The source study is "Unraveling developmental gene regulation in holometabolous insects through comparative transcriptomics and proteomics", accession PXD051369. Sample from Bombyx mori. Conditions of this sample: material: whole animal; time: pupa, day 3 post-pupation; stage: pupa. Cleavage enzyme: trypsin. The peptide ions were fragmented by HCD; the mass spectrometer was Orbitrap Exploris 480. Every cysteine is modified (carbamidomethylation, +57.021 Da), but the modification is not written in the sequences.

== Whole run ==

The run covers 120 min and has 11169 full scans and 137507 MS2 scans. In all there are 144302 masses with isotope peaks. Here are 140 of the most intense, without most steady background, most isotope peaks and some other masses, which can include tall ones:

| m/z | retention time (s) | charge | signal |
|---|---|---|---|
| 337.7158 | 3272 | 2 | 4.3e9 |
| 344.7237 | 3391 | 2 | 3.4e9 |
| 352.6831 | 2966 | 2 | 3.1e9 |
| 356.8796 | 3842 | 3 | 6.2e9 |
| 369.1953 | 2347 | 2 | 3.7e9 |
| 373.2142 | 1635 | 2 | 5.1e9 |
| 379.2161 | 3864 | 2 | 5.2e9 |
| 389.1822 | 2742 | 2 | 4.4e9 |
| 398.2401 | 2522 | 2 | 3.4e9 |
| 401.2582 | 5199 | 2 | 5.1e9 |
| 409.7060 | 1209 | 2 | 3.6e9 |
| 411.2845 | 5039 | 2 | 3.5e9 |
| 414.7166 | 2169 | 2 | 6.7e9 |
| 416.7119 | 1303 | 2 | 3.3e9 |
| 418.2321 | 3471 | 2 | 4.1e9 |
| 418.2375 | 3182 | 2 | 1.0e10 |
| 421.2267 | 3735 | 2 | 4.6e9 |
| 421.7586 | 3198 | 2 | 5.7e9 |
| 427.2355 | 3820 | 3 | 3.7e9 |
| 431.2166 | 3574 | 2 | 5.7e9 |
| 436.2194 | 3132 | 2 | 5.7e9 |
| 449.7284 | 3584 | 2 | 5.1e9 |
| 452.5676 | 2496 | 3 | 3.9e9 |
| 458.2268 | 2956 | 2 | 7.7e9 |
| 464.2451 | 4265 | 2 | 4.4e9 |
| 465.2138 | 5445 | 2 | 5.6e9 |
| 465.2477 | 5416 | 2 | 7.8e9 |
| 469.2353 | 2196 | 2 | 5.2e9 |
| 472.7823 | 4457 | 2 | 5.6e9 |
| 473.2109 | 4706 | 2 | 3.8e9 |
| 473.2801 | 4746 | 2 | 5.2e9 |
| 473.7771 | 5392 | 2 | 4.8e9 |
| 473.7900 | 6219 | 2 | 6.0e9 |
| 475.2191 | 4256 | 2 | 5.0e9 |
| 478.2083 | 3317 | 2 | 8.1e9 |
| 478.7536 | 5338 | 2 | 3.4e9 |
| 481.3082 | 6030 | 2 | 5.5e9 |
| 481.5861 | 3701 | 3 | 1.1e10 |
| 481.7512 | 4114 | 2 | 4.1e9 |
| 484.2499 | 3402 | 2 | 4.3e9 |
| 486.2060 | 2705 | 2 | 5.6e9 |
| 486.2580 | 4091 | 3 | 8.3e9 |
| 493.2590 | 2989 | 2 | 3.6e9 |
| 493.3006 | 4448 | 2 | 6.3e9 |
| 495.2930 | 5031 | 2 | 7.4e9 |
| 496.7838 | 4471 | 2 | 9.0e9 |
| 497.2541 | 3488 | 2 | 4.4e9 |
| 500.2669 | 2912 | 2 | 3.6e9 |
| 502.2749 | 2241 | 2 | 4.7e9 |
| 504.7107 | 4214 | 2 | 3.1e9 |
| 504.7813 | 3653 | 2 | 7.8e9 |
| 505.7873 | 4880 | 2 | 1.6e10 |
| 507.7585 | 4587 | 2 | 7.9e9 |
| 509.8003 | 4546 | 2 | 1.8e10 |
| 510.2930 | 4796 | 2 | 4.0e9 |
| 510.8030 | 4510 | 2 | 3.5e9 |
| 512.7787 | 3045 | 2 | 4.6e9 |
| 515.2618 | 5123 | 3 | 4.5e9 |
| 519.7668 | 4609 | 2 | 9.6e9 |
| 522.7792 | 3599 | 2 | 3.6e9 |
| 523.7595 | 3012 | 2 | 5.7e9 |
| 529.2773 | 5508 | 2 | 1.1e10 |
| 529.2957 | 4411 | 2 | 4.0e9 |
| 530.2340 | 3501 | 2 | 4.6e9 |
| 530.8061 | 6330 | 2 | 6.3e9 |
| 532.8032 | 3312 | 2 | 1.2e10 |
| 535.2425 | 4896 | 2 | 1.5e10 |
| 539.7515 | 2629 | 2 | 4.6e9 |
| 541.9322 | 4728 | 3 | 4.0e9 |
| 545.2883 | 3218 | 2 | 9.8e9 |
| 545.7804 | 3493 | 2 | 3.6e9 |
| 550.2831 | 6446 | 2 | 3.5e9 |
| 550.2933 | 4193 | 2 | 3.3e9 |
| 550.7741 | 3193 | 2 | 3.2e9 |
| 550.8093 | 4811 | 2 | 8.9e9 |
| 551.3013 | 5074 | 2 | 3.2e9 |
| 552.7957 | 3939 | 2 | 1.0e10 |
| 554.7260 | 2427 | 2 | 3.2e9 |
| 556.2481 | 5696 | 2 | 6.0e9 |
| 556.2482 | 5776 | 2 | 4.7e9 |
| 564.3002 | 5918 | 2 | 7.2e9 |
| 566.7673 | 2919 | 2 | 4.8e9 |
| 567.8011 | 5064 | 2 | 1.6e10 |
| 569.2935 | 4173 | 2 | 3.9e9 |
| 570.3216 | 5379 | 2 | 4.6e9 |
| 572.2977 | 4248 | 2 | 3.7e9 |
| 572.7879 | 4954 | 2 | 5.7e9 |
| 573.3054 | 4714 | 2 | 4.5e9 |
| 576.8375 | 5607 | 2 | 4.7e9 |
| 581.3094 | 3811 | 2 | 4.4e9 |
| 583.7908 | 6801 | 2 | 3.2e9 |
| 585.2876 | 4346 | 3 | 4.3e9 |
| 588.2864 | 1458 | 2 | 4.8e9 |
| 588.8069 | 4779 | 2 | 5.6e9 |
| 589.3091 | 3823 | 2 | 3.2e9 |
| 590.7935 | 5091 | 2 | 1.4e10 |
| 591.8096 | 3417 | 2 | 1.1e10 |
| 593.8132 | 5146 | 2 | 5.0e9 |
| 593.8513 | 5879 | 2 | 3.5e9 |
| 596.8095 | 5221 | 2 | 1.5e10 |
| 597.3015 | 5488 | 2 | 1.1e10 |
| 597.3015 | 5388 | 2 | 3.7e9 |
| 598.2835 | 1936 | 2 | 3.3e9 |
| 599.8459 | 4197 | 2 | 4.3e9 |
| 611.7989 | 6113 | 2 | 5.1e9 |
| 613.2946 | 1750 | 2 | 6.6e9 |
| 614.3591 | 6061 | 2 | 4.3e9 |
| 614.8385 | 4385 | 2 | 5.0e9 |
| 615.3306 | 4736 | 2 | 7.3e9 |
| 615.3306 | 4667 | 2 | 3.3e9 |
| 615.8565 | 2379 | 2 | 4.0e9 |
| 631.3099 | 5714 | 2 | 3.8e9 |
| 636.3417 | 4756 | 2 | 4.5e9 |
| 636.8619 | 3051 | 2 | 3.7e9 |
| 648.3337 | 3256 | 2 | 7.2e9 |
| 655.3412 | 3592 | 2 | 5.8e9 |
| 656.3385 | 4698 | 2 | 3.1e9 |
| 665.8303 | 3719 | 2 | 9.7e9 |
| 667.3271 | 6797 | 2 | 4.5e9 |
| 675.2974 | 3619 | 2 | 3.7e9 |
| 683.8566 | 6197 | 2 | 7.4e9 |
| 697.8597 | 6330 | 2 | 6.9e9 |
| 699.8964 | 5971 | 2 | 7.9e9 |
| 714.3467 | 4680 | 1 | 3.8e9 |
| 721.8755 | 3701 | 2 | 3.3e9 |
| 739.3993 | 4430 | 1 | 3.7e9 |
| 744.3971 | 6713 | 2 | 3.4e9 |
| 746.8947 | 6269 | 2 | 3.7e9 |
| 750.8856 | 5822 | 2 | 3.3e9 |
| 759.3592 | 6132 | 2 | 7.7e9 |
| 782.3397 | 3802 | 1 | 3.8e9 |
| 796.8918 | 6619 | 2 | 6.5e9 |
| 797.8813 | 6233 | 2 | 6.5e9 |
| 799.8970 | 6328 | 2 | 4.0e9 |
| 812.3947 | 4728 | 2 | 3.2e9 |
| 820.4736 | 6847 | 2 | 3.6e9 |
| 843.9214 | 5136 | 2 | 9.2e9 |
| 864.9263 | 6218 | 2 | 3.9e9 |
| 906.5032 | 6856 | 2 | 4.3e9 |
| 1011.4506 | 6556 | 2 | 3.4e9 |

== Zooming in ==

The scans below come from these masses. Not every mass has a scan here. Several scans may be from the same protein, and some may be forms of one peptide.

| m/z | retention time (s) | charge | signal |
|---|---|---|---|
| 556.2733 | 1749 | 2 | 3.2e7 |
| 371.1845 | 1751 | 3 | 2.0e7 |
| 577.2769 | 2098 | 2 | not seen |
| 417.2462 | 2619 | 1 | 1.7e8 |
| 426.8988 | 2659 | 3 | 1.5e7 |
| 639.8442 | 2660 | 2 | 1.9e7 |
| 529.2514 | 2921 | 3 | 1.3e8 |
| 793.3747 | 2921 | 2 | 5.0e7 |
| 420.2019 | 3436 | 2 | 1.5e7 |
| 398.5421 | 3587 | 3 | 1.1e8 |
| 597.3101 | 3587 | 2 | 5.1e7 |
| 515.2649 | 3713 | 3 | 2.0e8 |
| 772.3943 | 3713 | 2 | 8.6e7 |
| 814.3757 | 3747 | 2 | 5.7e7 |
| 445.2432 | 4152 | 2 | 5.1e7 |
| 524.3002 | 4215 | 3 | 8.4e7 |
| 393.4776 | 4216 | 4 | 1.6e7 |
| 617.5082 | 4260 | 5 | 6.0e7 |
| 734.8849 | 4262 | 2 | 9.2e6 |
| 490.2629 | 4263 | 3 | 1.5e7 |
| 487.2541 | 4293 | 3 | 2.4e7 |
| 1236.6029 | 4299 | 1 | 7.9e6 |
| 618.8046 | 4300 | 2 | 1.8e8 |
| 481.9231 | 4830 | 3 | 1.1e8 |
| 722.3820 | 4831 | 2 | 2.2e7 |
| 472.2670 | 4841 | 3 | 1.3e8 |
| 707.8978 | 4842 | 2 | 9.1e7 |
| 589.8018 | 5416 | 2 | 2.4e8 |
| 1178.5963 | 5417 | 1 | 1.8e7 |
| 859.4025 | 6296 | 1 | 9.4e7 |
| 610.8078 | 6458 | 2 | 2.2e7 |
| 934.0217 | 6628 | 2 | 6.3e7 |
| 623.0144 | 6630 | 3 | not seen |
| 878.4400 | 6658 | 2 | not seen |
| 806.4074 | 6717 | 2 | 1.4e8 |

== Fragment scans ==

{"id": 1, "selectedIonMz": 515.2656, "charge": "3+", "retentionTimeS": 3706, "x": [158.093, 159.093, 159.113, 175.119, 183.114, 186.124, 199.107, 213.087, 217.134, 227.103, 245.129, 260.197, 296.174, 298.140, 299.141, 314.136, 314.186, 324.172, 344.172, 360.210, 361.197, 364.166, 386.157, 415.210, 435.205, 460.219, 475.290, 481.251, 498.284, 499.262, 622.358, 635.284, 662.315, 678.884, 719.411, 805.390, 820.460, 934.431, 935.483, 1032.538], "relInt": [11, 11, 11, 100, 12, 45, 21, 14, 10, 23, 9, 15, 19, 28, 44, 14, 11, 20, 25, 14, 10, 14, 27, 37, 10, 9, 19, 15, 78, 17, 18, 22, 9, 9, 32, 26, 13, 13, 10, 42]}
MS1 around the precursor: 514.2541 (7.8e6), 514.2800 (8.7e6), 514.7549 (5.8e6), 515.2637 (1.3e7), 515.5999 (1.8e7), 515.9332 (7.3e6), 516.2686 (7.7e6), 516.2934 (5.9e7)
Interpreted peaks: [(260.197, "y2"), (475.290, "y4"), (622.358, "y5"), (719.411, "y6"), (360.210, "y6^2"), (820.460, "y7"), (935.483, "y8"), (1032.538, "y9"), (299.141, "a2"), (314.136, "internal-PDT"), (460.219, "internal-PFSQ")]
Suggested sequence: YYGKPDTPFSQLK - near certain
From: Mitochondrial ATP synthase F chain (A0A8R2AQH8)

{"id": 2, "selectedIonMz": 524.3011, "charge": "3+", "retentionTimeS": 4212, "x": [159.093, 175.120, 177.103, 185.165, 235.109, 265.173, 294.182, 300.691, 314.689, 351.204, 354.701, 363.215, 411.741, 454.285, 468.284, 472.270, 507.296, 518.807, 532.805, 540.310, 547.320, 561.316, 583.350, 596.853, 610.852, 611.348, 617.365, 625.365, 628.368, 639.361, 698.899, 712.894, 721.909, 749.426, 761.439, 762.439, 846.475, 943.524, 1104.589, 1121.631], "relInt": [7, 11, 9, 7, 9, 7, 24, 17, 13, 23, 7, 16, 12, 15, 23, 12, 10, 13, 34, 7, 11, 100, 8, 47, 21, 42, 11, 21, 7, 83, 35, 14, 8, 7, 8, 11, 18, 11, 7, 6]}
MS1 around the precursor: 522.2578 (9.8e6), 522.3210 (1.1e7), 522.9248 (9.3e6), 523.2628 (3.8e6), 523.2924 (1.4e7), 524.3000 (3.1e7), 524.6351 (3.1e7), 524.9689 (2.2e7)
Interpreted peaks: [(294.182, "y2"), (351.204, "y3"), (507.296, "y5"), (749.426, "y7"), (846.475, "y8"), (943.524, "y9"), (472.270, "y9^2"), (628.368, "b5"), (314.689, "b5^2"), (363.215, "b6^2"), (411.741, "b7^2"), (468.284, "b8^2"), (532.805, "b9^2"), (1121.631, "b10"), (561.316, "b10^2"), (610.852, "b11^2"), (639.361, "b12^2"), (712.894, "b13^2"), (698.899, "y13-18^2"), (540.310, "b4-17"), (611.348, "b5-17"), (354.701, "b6-17^2"), (1104.589, "b10-17")]
Suggested sequence: RRPFAPPLEGVGFK - near certain
From: Juvenile hormone epoxide hydrolase (JHEH, Q6U6J0)

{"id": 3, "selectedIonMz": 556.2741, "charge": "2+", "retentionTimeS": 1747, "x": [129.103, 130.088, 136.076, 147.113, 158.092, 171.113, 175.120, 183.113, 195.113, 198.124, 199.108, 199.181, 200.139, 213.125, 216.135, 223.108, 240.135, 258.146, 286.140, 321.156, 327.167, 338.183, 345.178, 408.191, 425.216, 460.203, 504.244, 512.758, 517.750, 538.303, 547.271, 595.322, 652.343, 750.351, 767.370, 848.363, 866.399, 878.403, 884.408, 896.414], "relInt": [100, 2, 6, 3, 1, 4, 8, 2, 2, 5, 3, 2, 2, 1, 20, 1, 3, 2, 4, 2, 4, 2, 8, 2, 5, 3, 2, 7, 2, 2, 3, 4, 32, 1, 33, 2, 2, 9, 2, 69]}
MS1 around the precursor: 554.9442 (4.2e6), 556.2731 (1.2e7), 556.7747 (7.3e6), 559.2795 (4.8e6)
Interpreted peaks: [(175.120, "y1"), (338.183, "y2"), (425.216, "y3"), (538.303, "y4"), (595.322, "y5"), (652.343, "y6"), (767.370, "y7"), (896.414, "y8"), (512.758, "y9^2"), (216.135, "b2"), (345.178, "b3"), (460.203, "b4"), (158.092, "y1-17"), (321.156, "y2-17"), (408.191, "y3-17"), (750.351, "y7-17"), (878.403, "y8-18"), (504.244, "y9-17^2"), (198.124, "b2-18"), (199.108, "b2-17"), (327.167, "b3-18"), (547.271, "parent-18^2"), (171.113, "internal-GL"), (240.135, "internal-KE-18"), (258.146, "internal-KE"), (136.076, "imm Y")]
Suggested sequence: SKEDGGLSYR - near certain
From: Juvenile hormone epoxide hydrolase (JHEH, Q6U6J0)

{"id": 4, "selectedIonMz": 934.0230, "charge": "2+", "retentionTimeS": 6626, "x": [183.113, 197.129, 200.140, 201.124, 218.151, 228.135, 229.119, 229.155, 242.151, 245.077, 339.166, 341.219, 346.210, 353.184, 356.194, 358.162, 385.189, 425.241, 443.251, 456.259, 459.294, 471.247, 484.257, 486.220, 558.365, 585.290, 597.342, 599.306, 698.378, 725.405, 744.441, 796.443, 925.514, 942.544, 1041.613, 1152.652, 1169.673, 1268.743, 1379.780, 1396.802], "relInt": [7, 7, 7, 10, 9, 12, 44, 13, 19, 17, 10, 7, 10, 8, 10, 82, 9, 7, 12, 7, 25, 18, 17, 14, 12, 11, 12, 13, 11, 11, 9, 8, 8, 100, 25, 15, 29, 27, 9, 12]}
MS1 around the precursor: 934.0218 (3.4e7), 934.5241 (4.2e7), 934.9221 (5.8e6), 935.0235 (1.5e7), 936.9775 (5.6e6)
Interpreted peaks: [(218.151, "y2"), (346.210, "y3"), (459.294, "y4"), (558.365, "y5"), (744.441, "y6"), (942.544, "y8"), (1041.613, "y9"), (1169.673, "y10"), (1268.743, "y11"), (1396.802, "y12"), (229.119, "b2"), (358.162, "b3"), (471.247, "b4"), (599.306, "b5"), (698.378, "b6"), (200.140, "y2-18"), (1152.652, "y10-17"), (1379.780, "y12-17"), (201.124, "a2"), (443.251, "a4"), (197.129, "internal-VP"), (228.135, "internal-QV"), (242.151, "internal-IQ"), (245.077, "internal-DE"), (341.219, "internal-IQV"), (356.194, "internal-QVQ"), (385.189, "internal-PTW"), (484.257, "internal-VPTW"), (486.220, "internal-DEIQ"), (597.342, "internal-PTWVL"), (725.405, "internal-PTWVLQ")]
Suggested sequence: LDEIQVQVPTWVLQAK - near certain
From: Juvenile hormone epoxide hydrolase (JHEH, Q6U6J0)

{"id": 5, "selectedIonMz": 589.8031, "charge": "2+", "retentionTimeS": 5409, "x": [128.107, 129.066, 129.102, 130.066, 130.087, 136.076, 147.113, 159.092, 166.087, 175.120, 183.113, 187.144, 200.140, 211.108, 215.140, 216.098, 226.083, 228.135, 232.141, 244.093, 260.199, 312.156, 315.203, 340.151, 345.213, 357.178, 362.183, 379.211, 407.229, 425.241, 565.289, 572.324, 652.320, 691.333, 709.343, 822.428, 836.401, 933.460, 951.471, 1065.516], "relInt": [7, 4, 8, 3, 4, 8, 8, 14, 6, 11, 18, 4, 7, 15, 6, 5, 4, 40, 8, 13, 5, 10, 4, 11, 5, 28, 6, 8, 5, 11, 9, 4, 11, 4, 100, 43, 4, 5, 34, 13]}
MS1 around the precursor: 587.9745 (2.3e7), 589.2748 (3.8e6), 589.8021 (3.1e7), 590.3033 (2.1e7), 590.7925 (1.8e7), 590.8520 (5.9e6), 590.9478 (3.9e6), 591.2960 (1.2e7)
Interpreted peaks: [(175.120, "y1"), (232.141, "y2"), (379.211, "y3"), (565.289, "y4"), (652.320, "y5"), (709.343, "y6"), (822.428, "y7"), (951.471, "y8"), (1065.516, "y9"), (228.135, "b2"), (357.178, "b3"), (362.183, "y3-17"), (691.333, "y6-18"), (933.460, "y8-18"), (211.108, "b2-17"), (340.151, "b3-17"), (200.140, "a2"), (216.098, "internal-NE-28"), (226.083, "internal-NE-18"), (244.093, "internal-NE"), (159.092, "imm W")]
Suggested sequence: LNEIGSWFGR - near certain
From: Mitochondrial ATP synthase F chain (A0A8R2AQH8)

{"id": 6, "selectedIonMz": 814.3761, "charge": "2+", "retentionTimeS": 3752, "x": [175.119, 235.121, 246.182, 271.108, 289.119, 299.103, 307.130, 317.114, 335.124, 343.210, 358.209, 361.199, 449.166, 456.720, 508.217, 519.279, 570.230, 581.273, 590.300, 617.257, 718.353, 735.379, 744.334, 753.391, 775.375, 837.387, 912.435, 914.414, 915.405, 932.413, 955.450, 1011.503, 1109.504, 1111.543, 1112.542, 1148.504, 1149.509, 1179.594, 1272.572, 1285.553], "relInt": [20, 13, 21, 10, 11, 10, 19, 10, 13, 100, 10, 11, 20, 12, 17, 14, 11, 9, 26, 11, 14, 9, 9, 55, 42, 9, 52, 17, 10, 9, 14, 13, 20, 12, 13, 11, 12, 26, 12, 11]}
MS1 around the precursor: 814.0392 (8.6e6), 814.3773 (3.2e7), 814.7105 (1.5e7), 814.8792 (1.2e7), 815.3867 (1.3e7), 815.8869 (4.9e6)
Interpreted peaks: [(175.119, "y1"), (343.210, "y3"), (718.353, "y6"), (775.375, "y7"), (912.435, "y8"), (456.720, "y8^2"), (1011.503, "y9"), (1179.594, "y11"), (590.300, "y11^2"), (335.124, "b2"), (449.166, "b3"), (617.257, "b5"), (1285.553, "b11"), (317.114, "b2-18"), (307.130, "a2")]
Suggested sequence: (+42.01)-EYNPAVHGPYDPAR - very likely
From: Mitochondrial ATP synthase F chain (A0A8R2AQH8)

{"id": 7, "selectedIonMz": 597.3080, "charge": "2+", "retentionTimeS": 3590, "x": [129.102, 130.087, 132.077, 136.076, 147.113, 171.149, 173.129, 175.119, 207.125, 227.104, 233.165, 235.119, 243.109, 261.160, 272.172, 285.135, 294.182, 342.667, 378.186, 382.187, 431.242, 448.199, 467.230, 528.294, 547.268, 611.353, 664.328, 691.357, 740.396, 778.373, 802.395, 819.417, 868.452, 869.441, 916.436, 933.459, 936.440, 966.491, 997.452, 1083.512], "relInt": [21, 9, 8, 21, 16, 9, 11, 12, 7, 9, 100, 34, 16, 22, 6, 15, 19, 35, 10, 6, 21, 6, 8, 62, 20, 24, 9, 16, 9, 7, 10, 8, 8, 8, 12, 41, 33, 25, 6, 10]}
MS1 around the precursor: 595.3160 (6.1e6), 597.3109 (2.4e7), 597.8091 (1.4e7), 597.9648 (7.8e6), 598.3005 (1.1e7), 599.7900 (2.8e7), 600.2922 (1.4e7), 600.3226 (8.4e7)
Interpreted peaks: [(147.113, "y1"), (294.182, "y2"), (431.242, "y3"), (528.294, "y4"), (691.357, "y5"), (819.417, "y6"), (933.459, "y7"), (467.230, "y7^2"), (261.160, "b2"), (129.102, "y1-18"), (130.087, "y1-17"), (802.395, "y6-17"), (916.436, "y7-17"), (233.165, "a2"), (207.125, "internal-PH-28"), (235.119, "internal-PH"), (243.109, "internal-NQ"), (285.135, "internal-HF"), (382.187, "internal-PHF"), (136.076, "imm Y")]
Suggested sequence: FLNQYPHFK - near certain
From: Juvenile hormone epoxide hydrolase (JHEH, Q6U6J0)

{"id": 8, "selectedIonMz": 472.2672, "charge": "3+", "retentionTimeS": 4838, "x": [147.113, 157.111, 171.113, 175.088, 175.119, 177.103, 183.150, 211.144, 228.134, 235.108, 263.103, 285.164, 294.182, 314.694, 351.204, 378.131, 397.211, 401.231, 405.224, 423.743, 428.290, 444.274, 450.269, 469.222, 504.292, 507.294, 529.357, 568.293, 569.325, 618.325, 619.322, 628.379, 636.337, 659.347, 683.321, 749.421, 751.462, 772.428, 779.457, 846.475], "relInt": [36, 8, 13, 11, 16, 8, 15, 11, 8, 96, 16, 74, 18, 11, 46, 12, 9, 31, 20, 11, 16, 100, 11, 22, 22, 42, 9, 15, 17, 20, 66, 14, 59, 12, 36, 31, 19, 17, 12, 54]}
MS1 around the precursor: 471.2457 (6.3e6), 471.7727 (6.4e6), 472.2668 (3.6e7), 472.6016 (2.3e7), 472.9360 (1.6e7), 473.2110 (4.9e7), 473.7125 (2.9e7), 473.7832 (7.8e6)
Compared with scan 2, this peptide measures about 156.10 Da lighter. Shared peaks include scan 2's y2, y3, y5, y7 and y8. Shifted by that mass, divided by the ion's charge: scan 2's b6^2 to 285.164 (b5^2 here).
Interpreted peaks: [(147.113, "y1"), (294.182, "y2"), (351.204, "y3"), (450.269, "y4"), (507.294, "y5"), (636.337, "y6"), (749.421, "y7"), (846.475, "y8"), (423.743, "y8^2"), (401.231, "b3"), (569.325, "b5"), (285.164, "b5^2"), (779.457, "b7"), (618.325, "y6-18"), (751.462, "a7"), (183.150, "internal-PL-28"), (211.144, "internal-PL"), (397.211, "internal-PLEG")]
Suggested sequence: RPFAPPLEGVGFK - near certain
From: Juvenile hormone epoxide hydrolase (JHEH, Q6U6J0)
Likely interfering peptide: DFDVFM(+15.99)R/2 at m/z 473.21, with y1 175.119, b2 263.103, b3 378.131, y3 469.222, y4 568.293, y5 683.321

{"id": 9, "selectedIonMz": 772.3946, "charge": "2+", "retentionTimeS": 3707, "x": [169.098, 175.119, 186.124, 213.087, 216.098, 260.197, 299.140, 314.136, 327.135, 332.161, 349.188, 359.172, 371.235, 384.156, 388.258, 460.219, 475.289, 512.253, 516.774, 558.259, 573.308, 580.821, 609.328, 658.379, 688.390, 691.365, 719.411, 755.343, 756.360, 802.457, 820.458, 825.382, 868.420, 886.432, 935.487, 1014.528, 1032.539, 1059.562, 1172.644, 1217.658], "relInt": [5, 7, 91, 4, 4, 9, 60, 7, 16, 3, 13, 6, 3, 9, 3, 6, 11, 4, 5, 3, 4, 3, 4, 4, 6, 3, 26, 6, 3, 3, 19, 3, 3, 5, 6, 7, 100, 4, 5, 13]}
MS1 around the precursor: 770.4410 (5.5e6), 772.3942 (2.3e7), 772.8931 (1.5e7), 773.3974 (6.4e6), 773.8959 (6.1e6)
Same neutral mass as scan 1, in a different charge state and at about the same time. Shared peaks include scan 1's y2, y4, y6, y7, y8 and y9.
Interpreted peaks: [(260.197, "y2"), (388.258, "y3"), (475.289, "y4"), (719.411, "y6"), (820.458, "y7"), (935.487, "y8"), (1032.539, "y9"), (516.774, "y9^2"), (580.821, "y10^2"), (1217.658, "y11"), (609.328, "y11^2"), (327.135, "b2"), (384.156, "b3"), (512.253, "b4"), (825.382, "b7"), (1014.528, "y9-18"), (299.140, "a2"), (186.124, "internal-GK"), (213.087, "internal-PD"), (216.098, "internal-SQ"), (314.136, "internal-PDT"), (332.161, "internal-PFS"), (349.188, "internal-YGK"), (460.219, "internal-PFSQ"), (558.259, "internal-PDTPF"), (573.308, "internal-PFSQL")]
Suggested sequence: YYGKPDTPFSQLK - near certain
From: Mitochondrial ATP synthase F chain (A0A8R2AQH8)

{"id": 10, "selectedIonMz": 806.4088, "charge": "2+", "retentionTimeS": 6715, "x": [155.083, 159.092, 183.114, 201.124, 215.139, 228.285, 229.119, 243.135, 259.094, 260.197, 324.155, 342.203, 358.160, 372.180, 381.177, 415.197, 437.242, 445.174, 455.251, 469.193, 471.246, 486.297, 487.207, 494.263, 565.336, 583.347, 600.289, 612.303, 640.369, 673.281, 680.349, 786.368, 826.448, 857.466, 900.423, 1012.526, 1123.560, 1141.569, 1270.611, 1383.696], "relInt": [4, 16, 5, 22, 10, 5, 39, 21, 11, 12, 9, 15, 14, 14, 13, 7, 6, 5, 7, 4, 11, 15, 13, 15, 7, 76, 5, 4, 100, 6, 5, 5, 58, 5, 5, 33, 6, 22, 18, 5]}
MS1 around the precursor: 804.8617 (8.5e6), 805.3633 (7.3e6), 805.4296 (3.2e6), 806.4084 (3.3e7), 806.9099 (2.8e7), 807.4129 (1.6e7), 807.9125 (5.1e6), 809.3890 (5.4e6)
Interpreted peaks: [(260.197, "y2"), (486.297, "y4"), (583.347, "y5"), (640.369, "y6"), (826.448, "y7"), (1012.526, "y8"), (1141.569, "y9"), (1270.611, "y10"), (1383.696, "y11"), (229.119, "b2"), (342.203, "b3"), (471.246, "b4"), (600.289, "b5"), (786.368, "b6"), (565.336, "y5-18"), (1123.560, "y9-18"), (201.124, "a2"), (155.083, "internal-GP"), (215.139, "internal-LE-28"), (243.135, "internal-LE"), (259.094, "internal-EE"), (324.155, "internal-PPE"), (358.160, "internal-DLE"), (372.180, "internal-LEE"), (381.177, "internal-GPPE"), (437.242, "internal-PPEL"), (445.174, "internal-EEW"), (487.207, "internal-DLEE"), (159.092, "imm W")]
Suggested sequence: LDLEEWWGPPELK - near certain
From: Juvenile hormone epoxide hydrolase (JHEH, Q6U6J0)

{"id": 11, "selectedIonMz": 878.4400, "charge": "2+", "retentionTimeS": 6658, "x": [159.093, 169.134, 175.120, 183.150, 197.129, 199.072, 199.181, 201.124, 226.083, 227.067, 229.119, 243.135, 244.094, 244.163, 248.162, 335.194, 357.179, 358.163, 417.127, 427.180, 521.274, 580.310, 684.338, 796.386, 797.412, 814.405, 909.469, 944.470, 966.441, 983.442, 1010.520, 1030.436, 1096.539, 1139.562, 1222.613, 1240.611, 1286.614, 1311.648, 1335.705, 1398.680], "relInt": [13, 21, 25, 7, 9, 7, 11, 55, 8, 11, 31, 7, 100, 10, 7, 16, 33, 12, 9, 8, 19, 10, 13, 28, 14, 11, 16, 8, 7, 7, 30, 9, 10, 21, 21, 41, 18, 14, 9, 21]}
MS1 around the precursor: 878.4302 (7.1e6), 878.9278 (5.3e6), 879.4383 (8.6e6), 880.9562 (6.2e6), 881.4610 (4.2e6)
Interpreted peaks: [(248.162, "y2"), (335.194, "y3"), (521.274, "y4"), (684.338, "y5"), (1286.614, "y10"), (244.094, "b2"), (357.179, "b3"), (1222.613, "y10-64"), (1335.705, "y11-64"), (226.083, "b2-18"), (227.067, "b2-17"), (159.093, "imm W")]
Suggested sequence: DQLIDNLM(+15.99)LYWSTK - near certain
From: Juvenile hormone epoxide hydrolase (JHEH, Q6U6J0)

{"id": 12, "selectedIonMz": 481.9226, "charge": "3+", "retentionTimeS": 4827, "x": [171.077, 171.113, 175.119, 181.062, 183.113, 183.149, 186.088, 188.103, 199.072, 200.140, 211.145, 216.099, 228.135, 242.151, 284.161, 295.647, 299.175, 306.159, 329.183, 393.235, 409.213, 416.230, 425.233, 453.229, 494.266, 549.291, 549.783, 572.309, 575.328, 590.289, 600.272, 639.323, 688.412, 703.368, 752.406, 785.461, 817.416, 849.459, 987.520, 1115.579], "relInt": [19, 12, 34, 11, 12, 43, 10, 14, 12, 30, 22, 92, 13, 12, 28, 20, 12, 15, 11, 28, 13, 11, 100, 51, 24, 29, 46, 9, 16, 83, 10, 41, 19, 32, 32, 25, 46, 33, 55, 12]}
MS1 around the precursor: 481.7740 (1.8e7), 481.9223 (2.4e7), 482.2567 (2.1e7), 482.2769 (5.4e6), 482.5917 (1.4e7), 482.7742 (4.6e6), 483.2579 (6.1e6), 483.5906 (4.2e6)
Interpreted peaks: [(175.119, "y1"), (306.159, "y2"), (453.229, "y3"), (590.289, "y4"), (295.647, "y4^2"), (703.368, "y5"), (817.416, "y6"), (409.213, "y6^2"), (987.520, "y8"), (494.266, "y8^2"), (1115.579, "y9"), (216.099, "b2"), (329.183, "b3"), (549.783, "y9-17^2"), (199.072, "b2-17"), (188.103, "a2"), (171.113, "internal-GL"), (186.088, "internal-QG"), (200.140, "internal-NI-28"), (228.135, "internal-NI"), (242.151, "internal-IQ"), (299.175, "internal-IQG")]
Suggested sequence: TNIQGLNIHFMR - near certain
From: Juvenile hormone epoxide hydrolase (JHEH, Q6U6J0)

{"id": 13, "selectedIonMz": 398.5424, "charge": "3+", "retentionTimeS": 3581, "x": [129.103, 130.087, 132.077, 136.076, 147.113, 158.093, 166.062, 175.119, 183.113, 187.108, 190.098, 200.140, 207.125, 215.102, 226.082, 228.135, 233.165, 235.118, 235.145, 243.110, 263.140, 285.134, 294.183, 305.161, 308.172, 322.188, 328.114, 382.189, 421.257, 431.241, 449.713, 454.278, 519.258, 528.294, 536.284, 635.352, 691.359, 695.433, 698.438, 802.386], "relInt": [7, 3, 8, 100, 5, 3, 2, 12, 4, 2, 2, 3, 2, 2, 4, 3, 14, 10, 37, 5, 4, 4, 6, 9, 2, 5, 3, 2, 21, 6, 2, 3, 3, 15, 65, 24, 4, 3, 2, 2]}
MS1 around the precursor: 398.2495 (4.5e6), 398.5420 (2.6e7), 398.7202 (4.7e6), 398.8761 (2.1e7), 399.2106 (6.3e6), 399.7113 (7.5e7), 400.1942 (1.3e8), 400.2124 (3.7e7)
The same neutral mass as scan 7, at another charge and at about the same time. Shared peaks include scan 7's y1, y2, y3, y4 and y5.
Interpreted peaks: [(147.113, "y1"), (294.183, "y2"), (431.241, "y3"), (528.294, "y4"), (691.359, "y5"), (129.103, "y1-18"), (130.087, "y1-17"), (802.386, "y6-17"), (233.165, "a2"), (382.189, "internal-PHF"), (519.258, "internal-LNQY"), (136.076, "imm Y")]
Suggested sequence: FLNQYPHFK - near certain
From: Juvenile hormone epoxide hydrolase (JHEH, Q6U6J0)

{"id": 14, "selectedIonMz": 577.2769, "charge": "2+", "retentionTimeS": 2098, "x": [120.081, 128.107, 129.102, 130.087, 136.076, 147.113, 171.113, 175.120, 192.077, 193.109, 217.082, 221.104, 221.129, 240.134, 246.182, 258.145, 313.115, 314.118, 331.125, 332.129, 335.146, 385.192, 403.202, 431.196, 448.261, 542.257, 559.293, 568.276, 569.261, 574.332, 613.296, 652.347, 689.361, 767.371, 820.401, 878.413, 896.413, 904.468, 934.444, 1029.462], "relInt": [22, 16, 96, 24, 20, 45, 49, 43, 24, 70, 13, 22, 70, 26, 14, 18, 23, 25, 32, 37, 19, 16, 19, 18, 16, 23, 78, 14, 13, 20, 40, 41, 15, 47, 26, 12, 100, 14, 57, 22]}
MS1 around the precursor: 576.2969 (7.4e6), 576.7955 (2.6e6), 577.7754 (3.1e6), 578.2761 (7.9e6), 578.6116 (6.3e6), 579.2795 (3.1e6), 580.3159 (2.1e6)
Interpreted peaks: [(175.120, "y1"), (652.347, "y6"), (767.371, "y7"), (896.413, "y8"), (258.145, "b2"), (240.134, "b2-18"), (568.276, "parent-18^2"), (136.076, "imm Y")]
Suggested sequence: (+42.01)-SKEDGGLSYR - long shot
From: Juvenile hormone epoxide hydrolase (JHEH, Q6U6J0), if the peptide is right

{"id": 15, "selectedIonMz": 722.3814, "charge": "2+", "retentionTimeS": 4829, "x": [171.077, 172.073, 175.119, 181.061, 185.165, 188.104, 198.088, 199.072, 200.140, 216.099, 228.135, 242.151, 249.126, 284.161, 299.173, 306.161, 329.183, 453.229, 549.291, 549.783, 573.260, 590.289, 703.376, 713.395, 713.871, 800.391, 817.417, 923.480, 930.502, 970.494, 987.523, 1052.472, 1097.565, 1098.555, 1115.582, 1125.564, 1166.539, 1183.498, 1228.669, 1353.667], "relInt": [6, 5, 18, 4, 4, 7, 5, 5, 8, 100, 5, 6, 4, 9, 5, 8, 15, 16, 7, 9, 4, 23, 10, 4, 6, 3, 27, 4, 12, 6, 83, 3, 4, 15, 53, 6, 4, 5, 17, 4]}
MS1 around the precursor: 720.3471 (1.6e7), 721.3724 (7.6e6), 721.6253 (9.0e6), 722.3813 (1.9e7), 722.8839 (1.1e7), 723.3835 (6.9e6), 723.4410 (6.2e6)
Same neutral mass as scan 12, in a different charge state and at about the same time. Recurring here: scan 12's y1, y2, y3, y4, y5, y6, y8 and y9.
Interpreted peaks: [(175.119, "y1"), (306.161, "y2"), (453.229, "y3"), (590.289, "y4"), (703.376, "y5"), (817.417, "y6"), (930.502, "y7"), (987.523, "y8"), (1115.582, "y9"), (1228.669, "y10"), (216.099, "b2"), (329.183, "b3"), (573.260, "y4-17"), (800.391, "y6-17"), (970.494, "y8-17"), (1098.555, "y9-17"), (549.783, "y9-17^2"), (198.088, "b2-18"), (199.072, "b2-17"), (188.104, "a2"), (713.871, "parent-17^2"), (200.140, "internal-NI-28"), (228.135, "internal-NI"), (242.151, "internal-IQ"), (299.173, "internal-IQG")]
Suggested sequence: TNIQGLNIHFMR - near certain
From: Juvenile hormone epoxide hydrolase (JHEH, Q6U6J0)

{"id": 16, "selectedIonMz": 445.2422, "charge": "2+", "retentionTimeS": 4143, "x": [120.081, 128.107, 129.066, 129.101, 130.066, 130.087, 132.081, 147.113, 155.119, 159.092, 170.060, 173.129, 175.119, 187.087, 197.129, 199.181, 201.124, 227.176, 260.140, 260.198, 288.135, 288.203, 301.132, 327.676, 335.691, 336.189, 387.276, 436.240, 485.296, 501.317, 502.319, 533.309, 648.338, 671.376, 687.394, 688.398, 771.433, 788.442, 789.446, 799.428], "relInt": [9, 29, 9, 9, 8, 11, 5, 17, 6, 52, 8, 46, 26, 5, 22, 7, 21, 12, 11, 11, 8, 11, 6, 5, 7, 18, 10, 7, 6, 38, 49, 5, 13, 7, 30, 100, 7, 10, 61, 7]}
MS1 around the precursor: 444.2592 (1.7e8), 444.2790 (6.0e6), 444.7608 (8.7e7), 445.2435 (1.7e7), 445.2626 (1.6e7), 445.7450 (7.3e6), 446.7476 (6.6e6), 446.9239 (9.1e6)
Interpreted peaks: [(147.113, "y1"), (260.198, "y2"), (533.309, "y4"), (648.338, "y5"), (129.101, "y1-18"), (130.087, "y1-17"), (436.240, "parent-18^2"), (159.092, "imm W")]
Suggested sequence: QLDSWLK - likely
From: Juvenile hormone epoxide hydrolase (JHEH, Q6U6J0), if the peptide is right

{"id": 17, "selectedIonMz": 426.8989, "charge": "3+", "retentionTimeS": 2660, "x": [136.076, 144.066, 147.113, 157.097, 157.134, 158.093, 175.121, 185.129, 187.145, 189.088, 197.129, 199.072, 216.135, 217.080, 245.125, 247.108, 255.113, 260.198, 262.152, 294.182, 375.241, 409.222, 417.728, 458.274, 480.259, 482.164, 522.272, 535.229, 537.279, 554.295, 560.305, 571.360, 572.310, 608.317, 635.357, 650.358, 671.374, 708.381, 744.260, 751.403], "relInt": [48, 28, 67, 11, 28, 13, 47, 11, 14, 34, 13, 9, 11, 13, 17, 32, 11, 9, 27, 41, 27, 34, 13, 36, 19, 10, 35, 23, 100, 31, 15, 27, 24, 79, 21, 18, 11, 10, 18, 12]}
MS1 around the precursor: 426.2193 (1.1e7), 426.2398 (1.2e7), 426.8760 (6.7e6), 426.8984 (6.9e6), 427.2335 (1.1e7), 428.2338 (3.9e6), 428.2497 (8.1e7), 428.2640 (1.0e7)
Interpreted peaks: [(175.121, "y1"), (262.152, "y2"), (409.222, "y3"), (480.259, "y4"), (537.279, "y5"), (608.317, "y6"), (216.135, "b2"), (572.310, "b6"), (671.374, "b7"), (158.093, "y1-17"), (245.125, "y2-17"), (554.295, "b6-18")]
Suggested sequence: SKTPSAVAGAFSR - near certain
From: Mitochondrial ATP synthase F chain (A0A8R2AQH8)

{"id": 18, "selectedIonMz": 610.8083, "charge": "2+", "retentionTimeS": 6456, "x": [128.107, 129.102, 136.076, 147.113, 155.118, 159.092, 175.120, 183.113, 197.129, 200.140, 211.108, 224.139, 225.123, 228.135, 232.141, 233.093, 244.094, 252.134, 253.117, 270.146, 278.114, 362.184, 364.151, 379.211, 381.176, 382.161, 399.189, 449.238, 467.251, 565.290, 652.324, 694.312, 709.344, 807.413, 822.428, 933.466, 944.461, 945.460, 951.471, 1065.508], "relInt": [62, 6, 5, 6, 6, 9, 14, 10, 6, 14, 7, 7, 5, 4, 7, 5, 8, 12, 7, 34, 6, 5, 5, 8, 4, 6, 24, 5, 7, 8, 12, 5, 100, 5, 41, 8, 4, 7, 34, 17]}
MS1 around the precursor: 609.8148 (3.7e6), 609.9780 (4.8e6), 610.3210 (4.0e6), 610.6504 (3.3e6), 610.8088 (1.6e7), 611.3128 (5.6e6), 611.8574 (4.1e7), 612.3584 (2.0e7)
Against scan 5, the neutral mass is about 42.01 Da heavier. Shared peaks include scan 5's y2, y3, y4, y5, y6, y7, y8 and y9. Moved by the same mass: scan 5's b2 to 270.146, b3 to 399.189.
Interpreted peaks: [(175.120, "y1"), (232.141, "y2"), (379.211, "y3"), (565.290, "y4"), (652.324, "y5"), (709.344, "y6"), (822.428, "y7"), (951.471, "y8"), (1065.508, "y9"), (270.146, "b2"), (399.189, "b3"), (362.184, "y3-17"), (933.466, "y8-18"), (252.134, "b2-18"), (253.117, "b2-17"), (381.176, "b3-18"), (382.161, "b3-17"), (128.107, "a1"), (244.094, "internal-NE"), (159.092, "imm W")]
Suggested sequence: (+42.01)-LNEIGSWFGR - likely
From: Mitochondrial ATP synthase F chain (A0A8R2AQH8), if the peptide is right

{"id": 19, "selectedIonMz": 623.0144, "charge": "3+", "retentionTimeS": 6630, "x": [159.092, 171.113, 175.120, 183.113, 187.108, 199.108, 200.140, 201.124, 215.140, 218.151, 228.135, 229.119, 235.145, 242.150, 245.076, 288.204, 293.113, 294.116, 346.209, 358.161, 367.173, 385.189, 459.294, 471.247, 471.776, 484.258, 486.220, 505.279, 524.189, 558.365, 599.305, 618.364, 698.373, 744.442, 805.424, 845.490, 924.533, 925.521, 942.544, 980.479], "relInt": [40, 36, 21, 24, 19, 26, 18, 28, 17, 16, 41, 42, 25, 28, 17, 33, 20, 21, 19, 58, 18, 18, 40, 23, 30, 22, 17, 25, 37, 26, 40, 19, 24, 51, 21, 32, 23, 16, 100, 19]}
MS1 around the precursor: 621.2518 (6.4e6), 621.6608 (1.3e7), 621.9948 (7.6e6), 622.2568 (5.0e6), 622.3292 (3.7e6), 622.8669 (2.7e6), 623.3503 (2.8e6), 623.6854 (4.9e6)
Same neutral mass as scan 4, in a different charge state and at about the same time. The peaks in common include scan 4's b5, b6, y2, y3, y4, y5, y6 and y8.
Interpreted peaks: [(218.151, "y2"), (346.209, "y3"), (459.294, "y4"), (558.365, "y5"), (744.442, "y6"), (845.490, "y7"), (942.544, "y8"), (471.776, "y8^2"), (229.119, "b2"), (358.161, "b3"), (471.247, "b4"), (599.305, "b5"), (698.373, "b6"), (200.140, "y2-18"), (924.533, "y8-18"), (925.521, "y8-17"), (201.124, "a2"), (171.113, "internal-PT-28"), (199.108, "internal-PT"), (228.135, "internal-QV"), (242.150, "internal-IQ"), (245.076, "internal-DE"), (385.189, "internal-PTW"), (484.258, "internal-VPTW"), (486.220, "internal-DEIQ"), (159.092, "imm W")]
Suggested sequence: LDEIQVQVPTWVLQAK - near certain
From: Juvenile hormone epoxide hydrolase (JHEH, Q6U6J0)

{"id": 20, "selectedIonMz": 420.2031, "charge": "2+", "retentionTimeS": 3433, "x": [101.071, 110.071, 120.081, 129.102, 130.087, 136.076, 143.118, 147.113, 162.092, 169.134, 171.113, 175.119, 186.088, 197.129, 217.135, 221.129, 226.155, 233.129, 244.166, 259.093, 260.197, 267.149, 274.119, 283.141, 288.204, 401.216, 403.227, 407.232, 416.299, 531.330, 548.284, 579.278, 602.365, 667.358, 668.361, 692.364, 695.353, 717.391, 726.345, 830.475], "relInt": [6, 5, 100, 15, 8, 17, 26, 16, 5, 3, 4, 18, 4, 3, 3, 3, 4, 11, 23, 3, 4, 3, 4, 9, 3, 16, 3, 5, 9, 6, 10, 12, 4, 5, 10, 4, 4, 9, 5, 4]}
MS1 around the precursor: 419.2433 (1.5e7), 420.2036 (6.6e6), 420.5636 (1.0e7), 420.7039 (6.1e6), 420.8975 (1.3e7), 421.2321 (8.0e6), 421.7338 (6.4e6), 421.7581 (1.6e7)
Interpreted peaks: [(147.113, "y1"), (244.166, "y2"), (407.232, "y3"), (579.278, "y5"), (726.345, "y6"), (129.102, "y1-18"), (130.087, "y1-17"), (226.155, "y2-18"), (233.129, "a2"), (120.081, "imm F"), (136.076, "imm Y")]
Suggested sequence: (+42.01)-AFGDYPK - very likely
From: Mitochondrial ATP synthase F chain (A0A8R2AQH8)

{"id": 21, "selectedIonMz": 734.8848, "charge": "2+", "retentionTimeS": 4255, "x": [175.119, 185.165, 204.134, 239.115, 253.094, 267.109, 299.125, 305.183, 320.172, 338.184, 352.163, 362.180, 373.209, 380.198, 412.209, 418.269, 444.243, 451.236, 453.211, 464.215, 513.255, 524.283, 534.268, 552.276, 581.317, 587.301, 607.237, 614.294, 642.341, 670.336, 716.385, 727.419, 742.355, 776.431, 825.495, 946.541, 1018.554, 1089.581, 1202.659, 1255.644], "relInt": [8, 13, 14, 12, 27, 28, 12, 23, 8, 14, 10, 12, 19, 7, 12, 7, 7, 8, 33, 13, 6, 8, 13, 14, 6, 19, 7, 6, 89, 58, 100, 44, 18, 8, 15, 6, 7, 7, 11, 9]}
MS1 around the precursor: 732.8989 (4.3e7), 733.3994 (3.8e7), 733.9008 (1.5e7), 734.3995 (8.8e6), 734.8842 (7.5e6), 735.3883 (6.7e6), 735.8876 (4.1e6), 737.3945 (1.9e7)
Interpreted peaks: [(727.419, "y6"), (1018.554, "y8"), (1089.581, "y9"), (1202.659, "y10"), (267.109, "b2"), (380.198, "b3"), (451.236, "b4"), (614.294, "b5"), (742.355, "b6"), (362.180, "b3-18"), (239.115, "a2"), (581.317, "internal-PPCIL")]
Suggested sequence: HELAYQPPCILK - very likely
From: Juvenile hormone epoxide hydrolase (JHEH, Q6U6J0)

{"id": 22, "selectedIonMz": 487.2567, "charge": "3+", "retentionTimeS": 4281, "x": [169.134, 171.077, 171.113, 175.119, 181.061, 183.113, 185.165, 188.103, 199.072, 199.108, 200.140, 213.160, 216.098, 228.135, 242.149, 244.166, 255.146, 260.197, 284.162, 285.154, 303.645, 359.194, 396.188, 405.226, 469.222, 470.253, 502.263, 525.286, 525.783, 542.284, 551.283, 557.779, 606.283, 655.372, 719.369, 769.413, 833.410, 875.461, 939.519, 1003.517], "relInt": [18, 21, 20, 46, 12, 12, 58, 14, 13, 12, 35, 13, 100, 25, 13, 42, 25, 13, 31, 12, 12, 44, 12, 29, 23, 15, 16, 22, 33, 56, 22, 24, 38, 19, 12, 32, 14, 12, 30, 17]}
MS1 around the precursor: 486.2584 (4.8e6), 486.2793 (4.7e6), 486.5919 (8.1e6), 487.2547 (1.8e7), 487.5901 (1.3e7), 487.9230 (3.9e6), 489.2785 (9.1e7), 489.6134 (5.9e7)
Against scan 15, this peptide measures about 16.00 Da heavier. Recurring here: that scan's b2 and y1. Shifted by that mass: scan 15's y3 to 469.222, y4 to 606.283, y5 to 719.369, y6 to 833.410, y8 to 1003.517.
Interpreted peaks: [(175.119, "y1"), (469.222, "y3"), (606.283, "y4"), (303.645, "y4^2"), (719.369, "y5"), (833.410, "y6"), (1003.517, "y8"), (502.263, "y8^2"), (216.098, "b2"), (405.226, "y3-64"), (542.284, "y4-64"), (655.372, "y5-64"), (769.413, "y6-64"), (939.519, "y8-64"), (557.779, "y9-17^2"), (199.072, "b2-17"), (188.103, "a2"), (285.154, "internal-GLN")]
Suggested sequence: TNIQGLNIHFM(+15.99)R - near certain
From: Juvenile hormone epoxide hydrolase (JHEH, Q6U6J0)

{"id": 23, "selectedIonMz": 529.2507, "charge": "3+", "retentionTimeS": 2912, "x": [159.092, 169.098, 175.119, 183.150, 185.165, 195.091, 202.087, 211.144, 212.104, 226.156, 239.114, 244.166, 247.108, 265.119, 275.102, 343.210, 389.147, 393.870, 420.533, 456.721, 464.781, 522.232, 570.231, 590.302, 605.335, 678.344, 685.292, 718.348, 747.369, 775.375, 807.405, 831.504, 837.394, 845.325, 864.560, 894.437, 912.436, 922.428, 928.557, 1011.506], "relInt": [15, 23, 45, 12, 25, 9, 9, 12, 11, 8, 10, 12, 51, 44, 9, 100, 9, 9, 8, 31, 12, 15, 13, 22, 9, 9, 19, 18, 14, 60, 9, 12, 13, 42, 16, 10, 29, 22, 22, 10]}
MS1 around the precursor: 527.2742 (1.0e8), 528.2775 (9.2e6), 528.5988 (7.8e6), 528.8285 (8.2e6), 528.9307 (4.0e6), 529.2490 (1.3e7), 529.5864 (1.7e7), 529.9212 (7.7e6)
Against scan 6, the neutral mass is about 42.01 Da lighter. Shared peaks include scan 6's y1, y3, y6, y7, y8, y8^2, y9 and y11^2.
Interpreted peaks: [(175.119, "y1"), (343.210, "y3"), (718.348, "y6"), (775.375, "y7"), (912.436, "y8"), (456.721, "y8^2"), (1011.506, "y9"), (590.302, "y11^2"), (393.870, "y11^3"), (275.102, "b2-18"), (389.147, "b3-18"), (265.119, "a2"), (169.098, "internal-PA"), (212.104, "internal-NP")]
Suggested sequence: EYNPAVHGPYDPAR - near certain
From: Mitochondrial ATP synthase F chain (A0A8R2AQH8)

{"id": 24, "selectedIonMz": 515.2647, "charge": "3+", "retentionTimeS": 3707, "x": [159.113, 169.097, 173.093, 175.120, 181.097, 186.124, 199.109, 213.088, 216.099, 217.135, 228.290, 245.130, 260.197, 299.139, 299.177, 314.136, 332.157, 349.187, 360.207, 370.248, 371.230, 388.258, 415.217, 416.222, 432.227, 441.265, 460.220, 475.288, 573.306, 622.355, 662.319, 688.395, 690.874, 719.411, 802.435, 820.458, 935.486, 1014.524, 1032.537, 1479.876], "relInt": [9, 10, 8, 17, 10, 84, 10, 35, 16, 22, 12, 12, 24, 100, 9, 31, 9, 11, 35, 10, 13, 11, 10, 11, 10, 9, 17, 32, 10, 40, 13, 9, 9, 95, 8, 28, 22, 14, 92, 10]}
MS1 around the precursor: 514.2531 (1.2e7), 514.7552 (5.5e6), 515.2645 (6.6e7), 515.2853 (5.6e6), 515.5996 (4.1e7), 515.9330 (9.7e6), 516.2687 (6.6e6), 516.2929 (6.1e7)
Same neutral mass as scan 9, in a different charge state and at about the same time. The peaks in common include that scan's y2, y3, y4, y6, y7, y8 and y9.
Interpreted peaks: [(260.197, "y2"), (388.258, "y3"), (475.288, "y4"), (622.355, "y5"), (719.411, "y6"), (360.207, "y6^2"), (820.458, "y7"), (935.486, "y8"), (1032.537, "y9"), (370.248, "y3-18"), (371.230, "y3-17"), (1014.524, "y9-18"), (299.139, "a2"), (181.097, "internal-TP-18"), (186.124, "internal-GK"), (199.109, "internal-TP"), (213.088, "internal-PD"), (216.099, "internal-SQ"), (217.135, "internal-PF-28"), (245.130, "internal-PF"), (314.136, "internal-PDT"), (349.187, "internal-YGK"), (460.220, "internal-PFSQ"), (573.306, "internal-PFSQL")]
Suggested sequence: YYGKPDTPFSQLK - near certain
From: Mitochondrial ATP synthase F chain (A0A8R2AQH8)

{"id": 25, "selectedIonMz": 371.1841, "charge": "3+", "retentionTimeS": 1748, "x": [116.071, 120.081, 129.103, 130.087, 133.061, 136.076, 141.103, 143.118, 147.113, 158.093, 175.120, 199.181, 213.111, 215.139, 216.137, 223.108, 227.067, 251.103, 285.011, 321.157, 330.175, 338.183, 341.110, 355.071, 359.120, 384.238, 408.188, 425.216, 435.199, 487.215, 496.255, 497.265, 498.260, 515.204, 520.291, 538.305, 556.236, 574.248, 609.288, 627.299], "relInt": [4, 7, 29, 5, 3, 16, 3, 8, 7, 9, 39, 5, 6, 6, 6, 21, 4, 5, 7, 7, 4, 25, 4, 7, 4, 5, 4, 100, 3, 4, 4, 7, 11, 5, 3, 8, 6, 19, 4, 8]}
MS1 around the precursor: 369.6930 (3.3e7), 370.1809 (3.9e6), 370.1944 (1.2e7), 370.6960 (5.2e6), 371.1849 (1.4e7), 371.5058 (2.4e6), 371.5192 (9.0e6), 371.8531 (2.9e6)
Same neutral mass as scan 3, at another charge and at about the same time. The peaks in common include that scan's b2, y1, y2, y3 and y4.
Interpreted peaks: [(175.120, "y1"), (338.183, "y2"), (425.216, "y3"), (213.111, "y3^2"), (538.305, "y4"), (216.137, "b2"), (574.248, "b6"), (158.093, "y1-17"), (321.157, "y2-17"), (408.188, "y3-17"), (520.291, "y4-18"), (556.236, "b6-18"), (223.108, "internal-SY-28"), (251.103, "internal-SY"), (359.120, "internal-EDGG"), (136.076, "imm Y")]
Suggested sequence: SKEDGGLSYR - near certain
From: Juvenile hormone epoxide hydrolase (JHEH, Q6U6J0)

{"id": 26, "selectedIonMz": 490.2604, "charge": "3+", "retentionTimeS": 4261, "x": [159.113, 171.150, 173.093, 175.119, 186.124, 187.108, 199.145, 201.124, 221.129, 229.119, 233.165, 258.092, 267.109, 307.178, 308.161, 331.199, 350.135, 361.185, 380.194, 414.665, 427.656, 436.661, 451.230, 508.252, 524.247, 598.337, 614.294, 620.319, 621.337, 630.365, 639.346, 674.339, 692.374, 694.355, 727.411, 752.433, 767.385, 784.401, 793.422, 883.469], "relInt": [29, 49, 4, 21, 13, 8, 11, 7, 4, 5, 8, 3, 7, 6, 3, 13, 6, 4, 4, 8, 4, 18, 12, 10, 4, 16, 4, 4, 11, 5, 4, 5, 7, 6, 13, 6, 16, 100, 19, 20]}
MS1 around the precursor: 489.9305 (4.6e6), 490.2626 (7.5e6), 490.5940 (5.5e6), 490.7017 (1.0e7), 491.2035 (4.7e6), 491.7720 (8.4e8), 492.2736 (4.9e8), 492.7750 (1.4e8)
Same neutral mass as scan 21, at another charge and at about the same time. The peaks in common include that scan's b2, b3, b4, b5 and y6.
Interpreted peaks: [(630.365, "y5"), (727.411, "y6"), (267.109, "b2"), (380.194, "b3"), (451.230, "b4"), (614.294, "b5")]
Suggested sequence: HELAYQPPCILK - very likely
From: Juvenile hormone epoxide hydrolase (JHEH, Q6U6J0)

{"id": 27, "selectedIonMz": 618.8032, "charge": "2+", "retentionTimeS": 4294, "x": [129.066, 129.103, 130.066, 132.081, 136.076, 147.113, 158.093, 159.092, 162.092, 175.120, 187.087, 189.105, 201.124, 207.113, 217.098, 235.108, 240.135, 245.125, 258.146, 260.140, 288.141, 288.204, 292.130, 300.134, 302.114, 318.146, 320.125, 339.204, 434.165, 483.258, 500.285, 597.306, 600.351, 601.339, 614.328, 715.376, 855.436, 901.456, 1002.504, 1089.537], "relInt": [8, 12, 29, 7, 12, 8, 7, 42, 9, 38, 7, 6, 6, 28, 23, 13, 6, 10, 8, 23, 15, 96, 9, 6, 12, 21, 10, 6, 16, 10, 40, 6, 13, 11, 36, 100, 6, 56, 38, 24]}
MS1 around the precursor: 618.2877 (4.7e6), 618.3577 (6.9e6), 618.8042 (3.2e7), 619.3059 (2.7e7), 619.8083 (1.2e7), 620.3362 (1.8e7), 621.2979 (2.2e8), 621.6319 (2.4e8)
Interpreted peaks: [(175.120, "y1"), (288.204, "y2"), (500.285, "y4"), (614.328, "y5"), (715.376, "y6"), (901.456, "y7"), (1002.504, "y8"), (1089.537, "y9"), (235.108, "b2"), (158.093, "y1-17"), (483.258, "y4-17"), (597.306, "y5-17"), (217.098, "b2-18"), (318.146, "b3-18"), (207.113, "a2"), (159.092, "imm W")]
Suggested sequence: FSTWTNPDLR - near certain
From: Juvenile hormone epoxide hydrolase (JHEH, Q6U6J0)

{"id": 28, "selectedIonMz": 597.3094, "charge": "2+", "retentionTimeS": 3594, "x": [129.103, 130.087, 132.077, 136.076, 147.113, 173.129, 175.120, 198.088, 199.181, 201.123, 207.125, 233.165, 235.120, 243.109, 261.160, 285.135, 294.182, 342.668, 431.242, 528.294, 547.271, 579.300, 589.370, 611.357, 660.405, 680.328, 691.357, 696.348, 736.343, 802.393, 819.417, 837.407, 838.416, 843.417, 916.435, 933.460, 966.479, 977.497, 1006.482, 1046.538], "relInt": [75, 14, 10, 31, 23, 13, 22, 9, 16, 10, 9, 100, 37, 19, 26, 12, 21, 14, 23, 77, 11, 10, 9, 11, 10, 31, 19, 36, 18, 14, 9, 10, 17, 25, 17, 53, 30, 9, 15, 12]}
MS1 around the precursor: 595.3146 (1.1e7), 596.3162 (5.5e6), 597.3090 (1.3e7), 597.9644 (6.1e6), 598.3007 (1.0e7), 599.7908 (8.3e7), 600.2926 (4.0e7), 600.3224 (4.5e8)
The same neutral mass as scan 13, at another charge and at about the same time. The peaks in common include scan 13's y1, y2, y3, y4 and y5.
Interpreted peaks: [(147.113, "y1"), (294.182, "y2"), (431.242, "y3"), (528.294, "y4"), (691.357, "y5"), (819.417, "y6"), (933.460, "y7"), (1046.538, "y8"), (261.160, "b2"), (129.103, "y1-18"), (130.087, "y1-17"), (802.393, "y6-17"), (916.435, "y7-17"), (233.165, "a2"), (207.125, "internal-PH-28"), (235.120, "internal-PH"), (243.109, "internal-NQ"), (285.135, "internal-HF"), (136.076, "imm Y")]
Suggested sequence: FLNQYPHFK - near certain
From: Juvenile hormone epoxide hydrolase (JHEH, Q6U6J0)

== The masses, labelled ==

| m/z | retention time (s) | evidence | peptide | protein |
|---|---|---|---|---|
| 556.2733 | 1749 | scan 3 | SKEDGGLSYR | JHEH |
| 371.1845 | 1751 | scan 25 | SKEDGGLSYR | JHEH |
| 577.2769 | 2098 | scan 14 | (+42.01)-SKEDGGLSYR (only a guess) | JHEH, if the peptide is right |
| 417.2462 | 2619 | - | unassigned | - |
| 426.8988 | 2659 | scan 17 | SKTPSAVAGAFSR | Mitochondrial ATP synthase F chain (A0A8R2AQH8) |
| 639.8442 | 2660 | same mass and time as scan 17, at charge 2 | SKTPSAVAGAFSR | Mitochondrial ATP synthase F chain (A0A8R2AQH8) |
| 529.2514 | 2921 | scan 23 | EYNPAVHGPYDPAR | Mitochondrial ATP synthase F chain (A0A8R2AQH8) |
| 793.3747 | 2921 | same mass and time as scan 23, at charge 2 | EYNPAVHGPYDPAR | Mitochondrial ATP synthase F chain (A0A8R2AQH8) |
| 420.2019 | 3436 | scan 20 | (+42.01)-AFGDYPK | Mitochondrial ATP synthase F chain (A0A8R2AQH8) |
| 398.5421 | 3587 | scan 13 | FLNQYPHFK | JHEH |
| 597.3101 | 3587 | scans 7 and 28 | FLNQYPHFK | JHEH |
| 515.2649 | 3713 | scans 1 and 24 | YYGKPDTPFSQLK | Mitochondrial ATP synthase F chain (A0A8R2AQH8) |
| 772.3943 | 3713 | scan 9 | YYGKPDTPFSQLK | Mitochondrial ATP synthase F chain (A0A8R2AQH8) |
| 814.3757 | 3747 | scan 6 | (+42.01)-EYNPAVHGPYDPAR | Mitochondrial ATP synthase F chain (A0A8R2AQH8) |
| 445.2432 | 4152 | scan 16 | QLDSWLK (uncertain) | JHEH, if the peptide is right |
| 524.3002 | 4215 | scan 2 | RRPFAPPLEGVGFK | JHEH |
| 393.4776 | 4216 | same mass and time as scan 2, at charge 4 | RRPFAPPLEGVGFK | JHEH |
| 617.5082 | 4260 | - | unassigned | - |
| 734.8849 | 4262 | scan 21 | HELAYQPPCILK | JHEH |
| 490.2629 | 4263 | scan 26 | HELAYQPPCILK | JHEH |
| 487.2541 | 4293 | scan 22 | TNIQGLNIHFM(+15.99)R | JHEH |
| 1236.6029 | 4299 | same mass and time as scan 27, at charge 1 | FSTWTNPDLR | JHEH |
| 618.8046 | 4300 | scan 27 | FSTWTNPDLR | JHEH |
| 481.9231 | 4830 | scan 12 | TNIQGLNIHFMR | JHEH |
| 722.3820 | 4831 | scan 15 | TNIQGLNIHFMR | JHEH |
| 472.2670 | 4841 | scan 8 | RPFAPPLEGVGFK | JHEH |
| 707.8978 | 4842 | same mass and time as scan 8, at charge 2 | RPFAPPLEGVGFK | JHEH |
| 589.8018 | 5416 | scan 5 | LNEIGSWFGR | Mitochondrial ATP synthase F chain (A0A8R2AQH8) |
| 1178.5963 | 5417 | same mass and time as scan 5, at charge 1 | LNEIGSWFGR | Mitochondrial ATP synthase F chain (A0A8R2AQH8) |
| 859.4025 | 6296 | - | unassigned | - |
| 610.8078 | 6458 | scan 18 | (+42.01)-LNEIGSWFGR (uncertain) | Mitochondrial ATP synthase F chain (A0A8R2AQH8), if the peptide is right |
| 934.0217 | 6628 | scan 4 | LDEIQVQVPTWVLQAK | JHEH |
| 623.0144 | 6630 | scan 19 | LDEIQVQVPTWVLQAK | JHEH |
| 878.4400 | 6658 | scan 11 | DQLIDNLM(+15.99)LYWSTK | JHEH |
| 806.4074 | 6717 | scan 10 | LDLEEWWGPPELK | JHEH |

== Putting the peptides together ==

- Scans 1, 5, 6, 9, 17, 20, 23 and 24: 5 peptides of Mitochondrial ATP synthase F chain (A0A8R2AQH8). These scans cover residues 2-45 and 47-59 of its 107 residues. Scan 18 may belong here too.
- Scans 2, 3, 4, 7, 8, 10, 11, 12, 13, 15, 19, 21, 22, 25, 26, 27 and 28: 10 peptides of Juvenile hormone epoxide hydrolase (JHEH, Q6U6J0). These scans cover residues 33-45, 74-87, 114-134, 328-347, 351-364 and 386-413 of its 461 residues. Scans 14 and 16 may belong here too.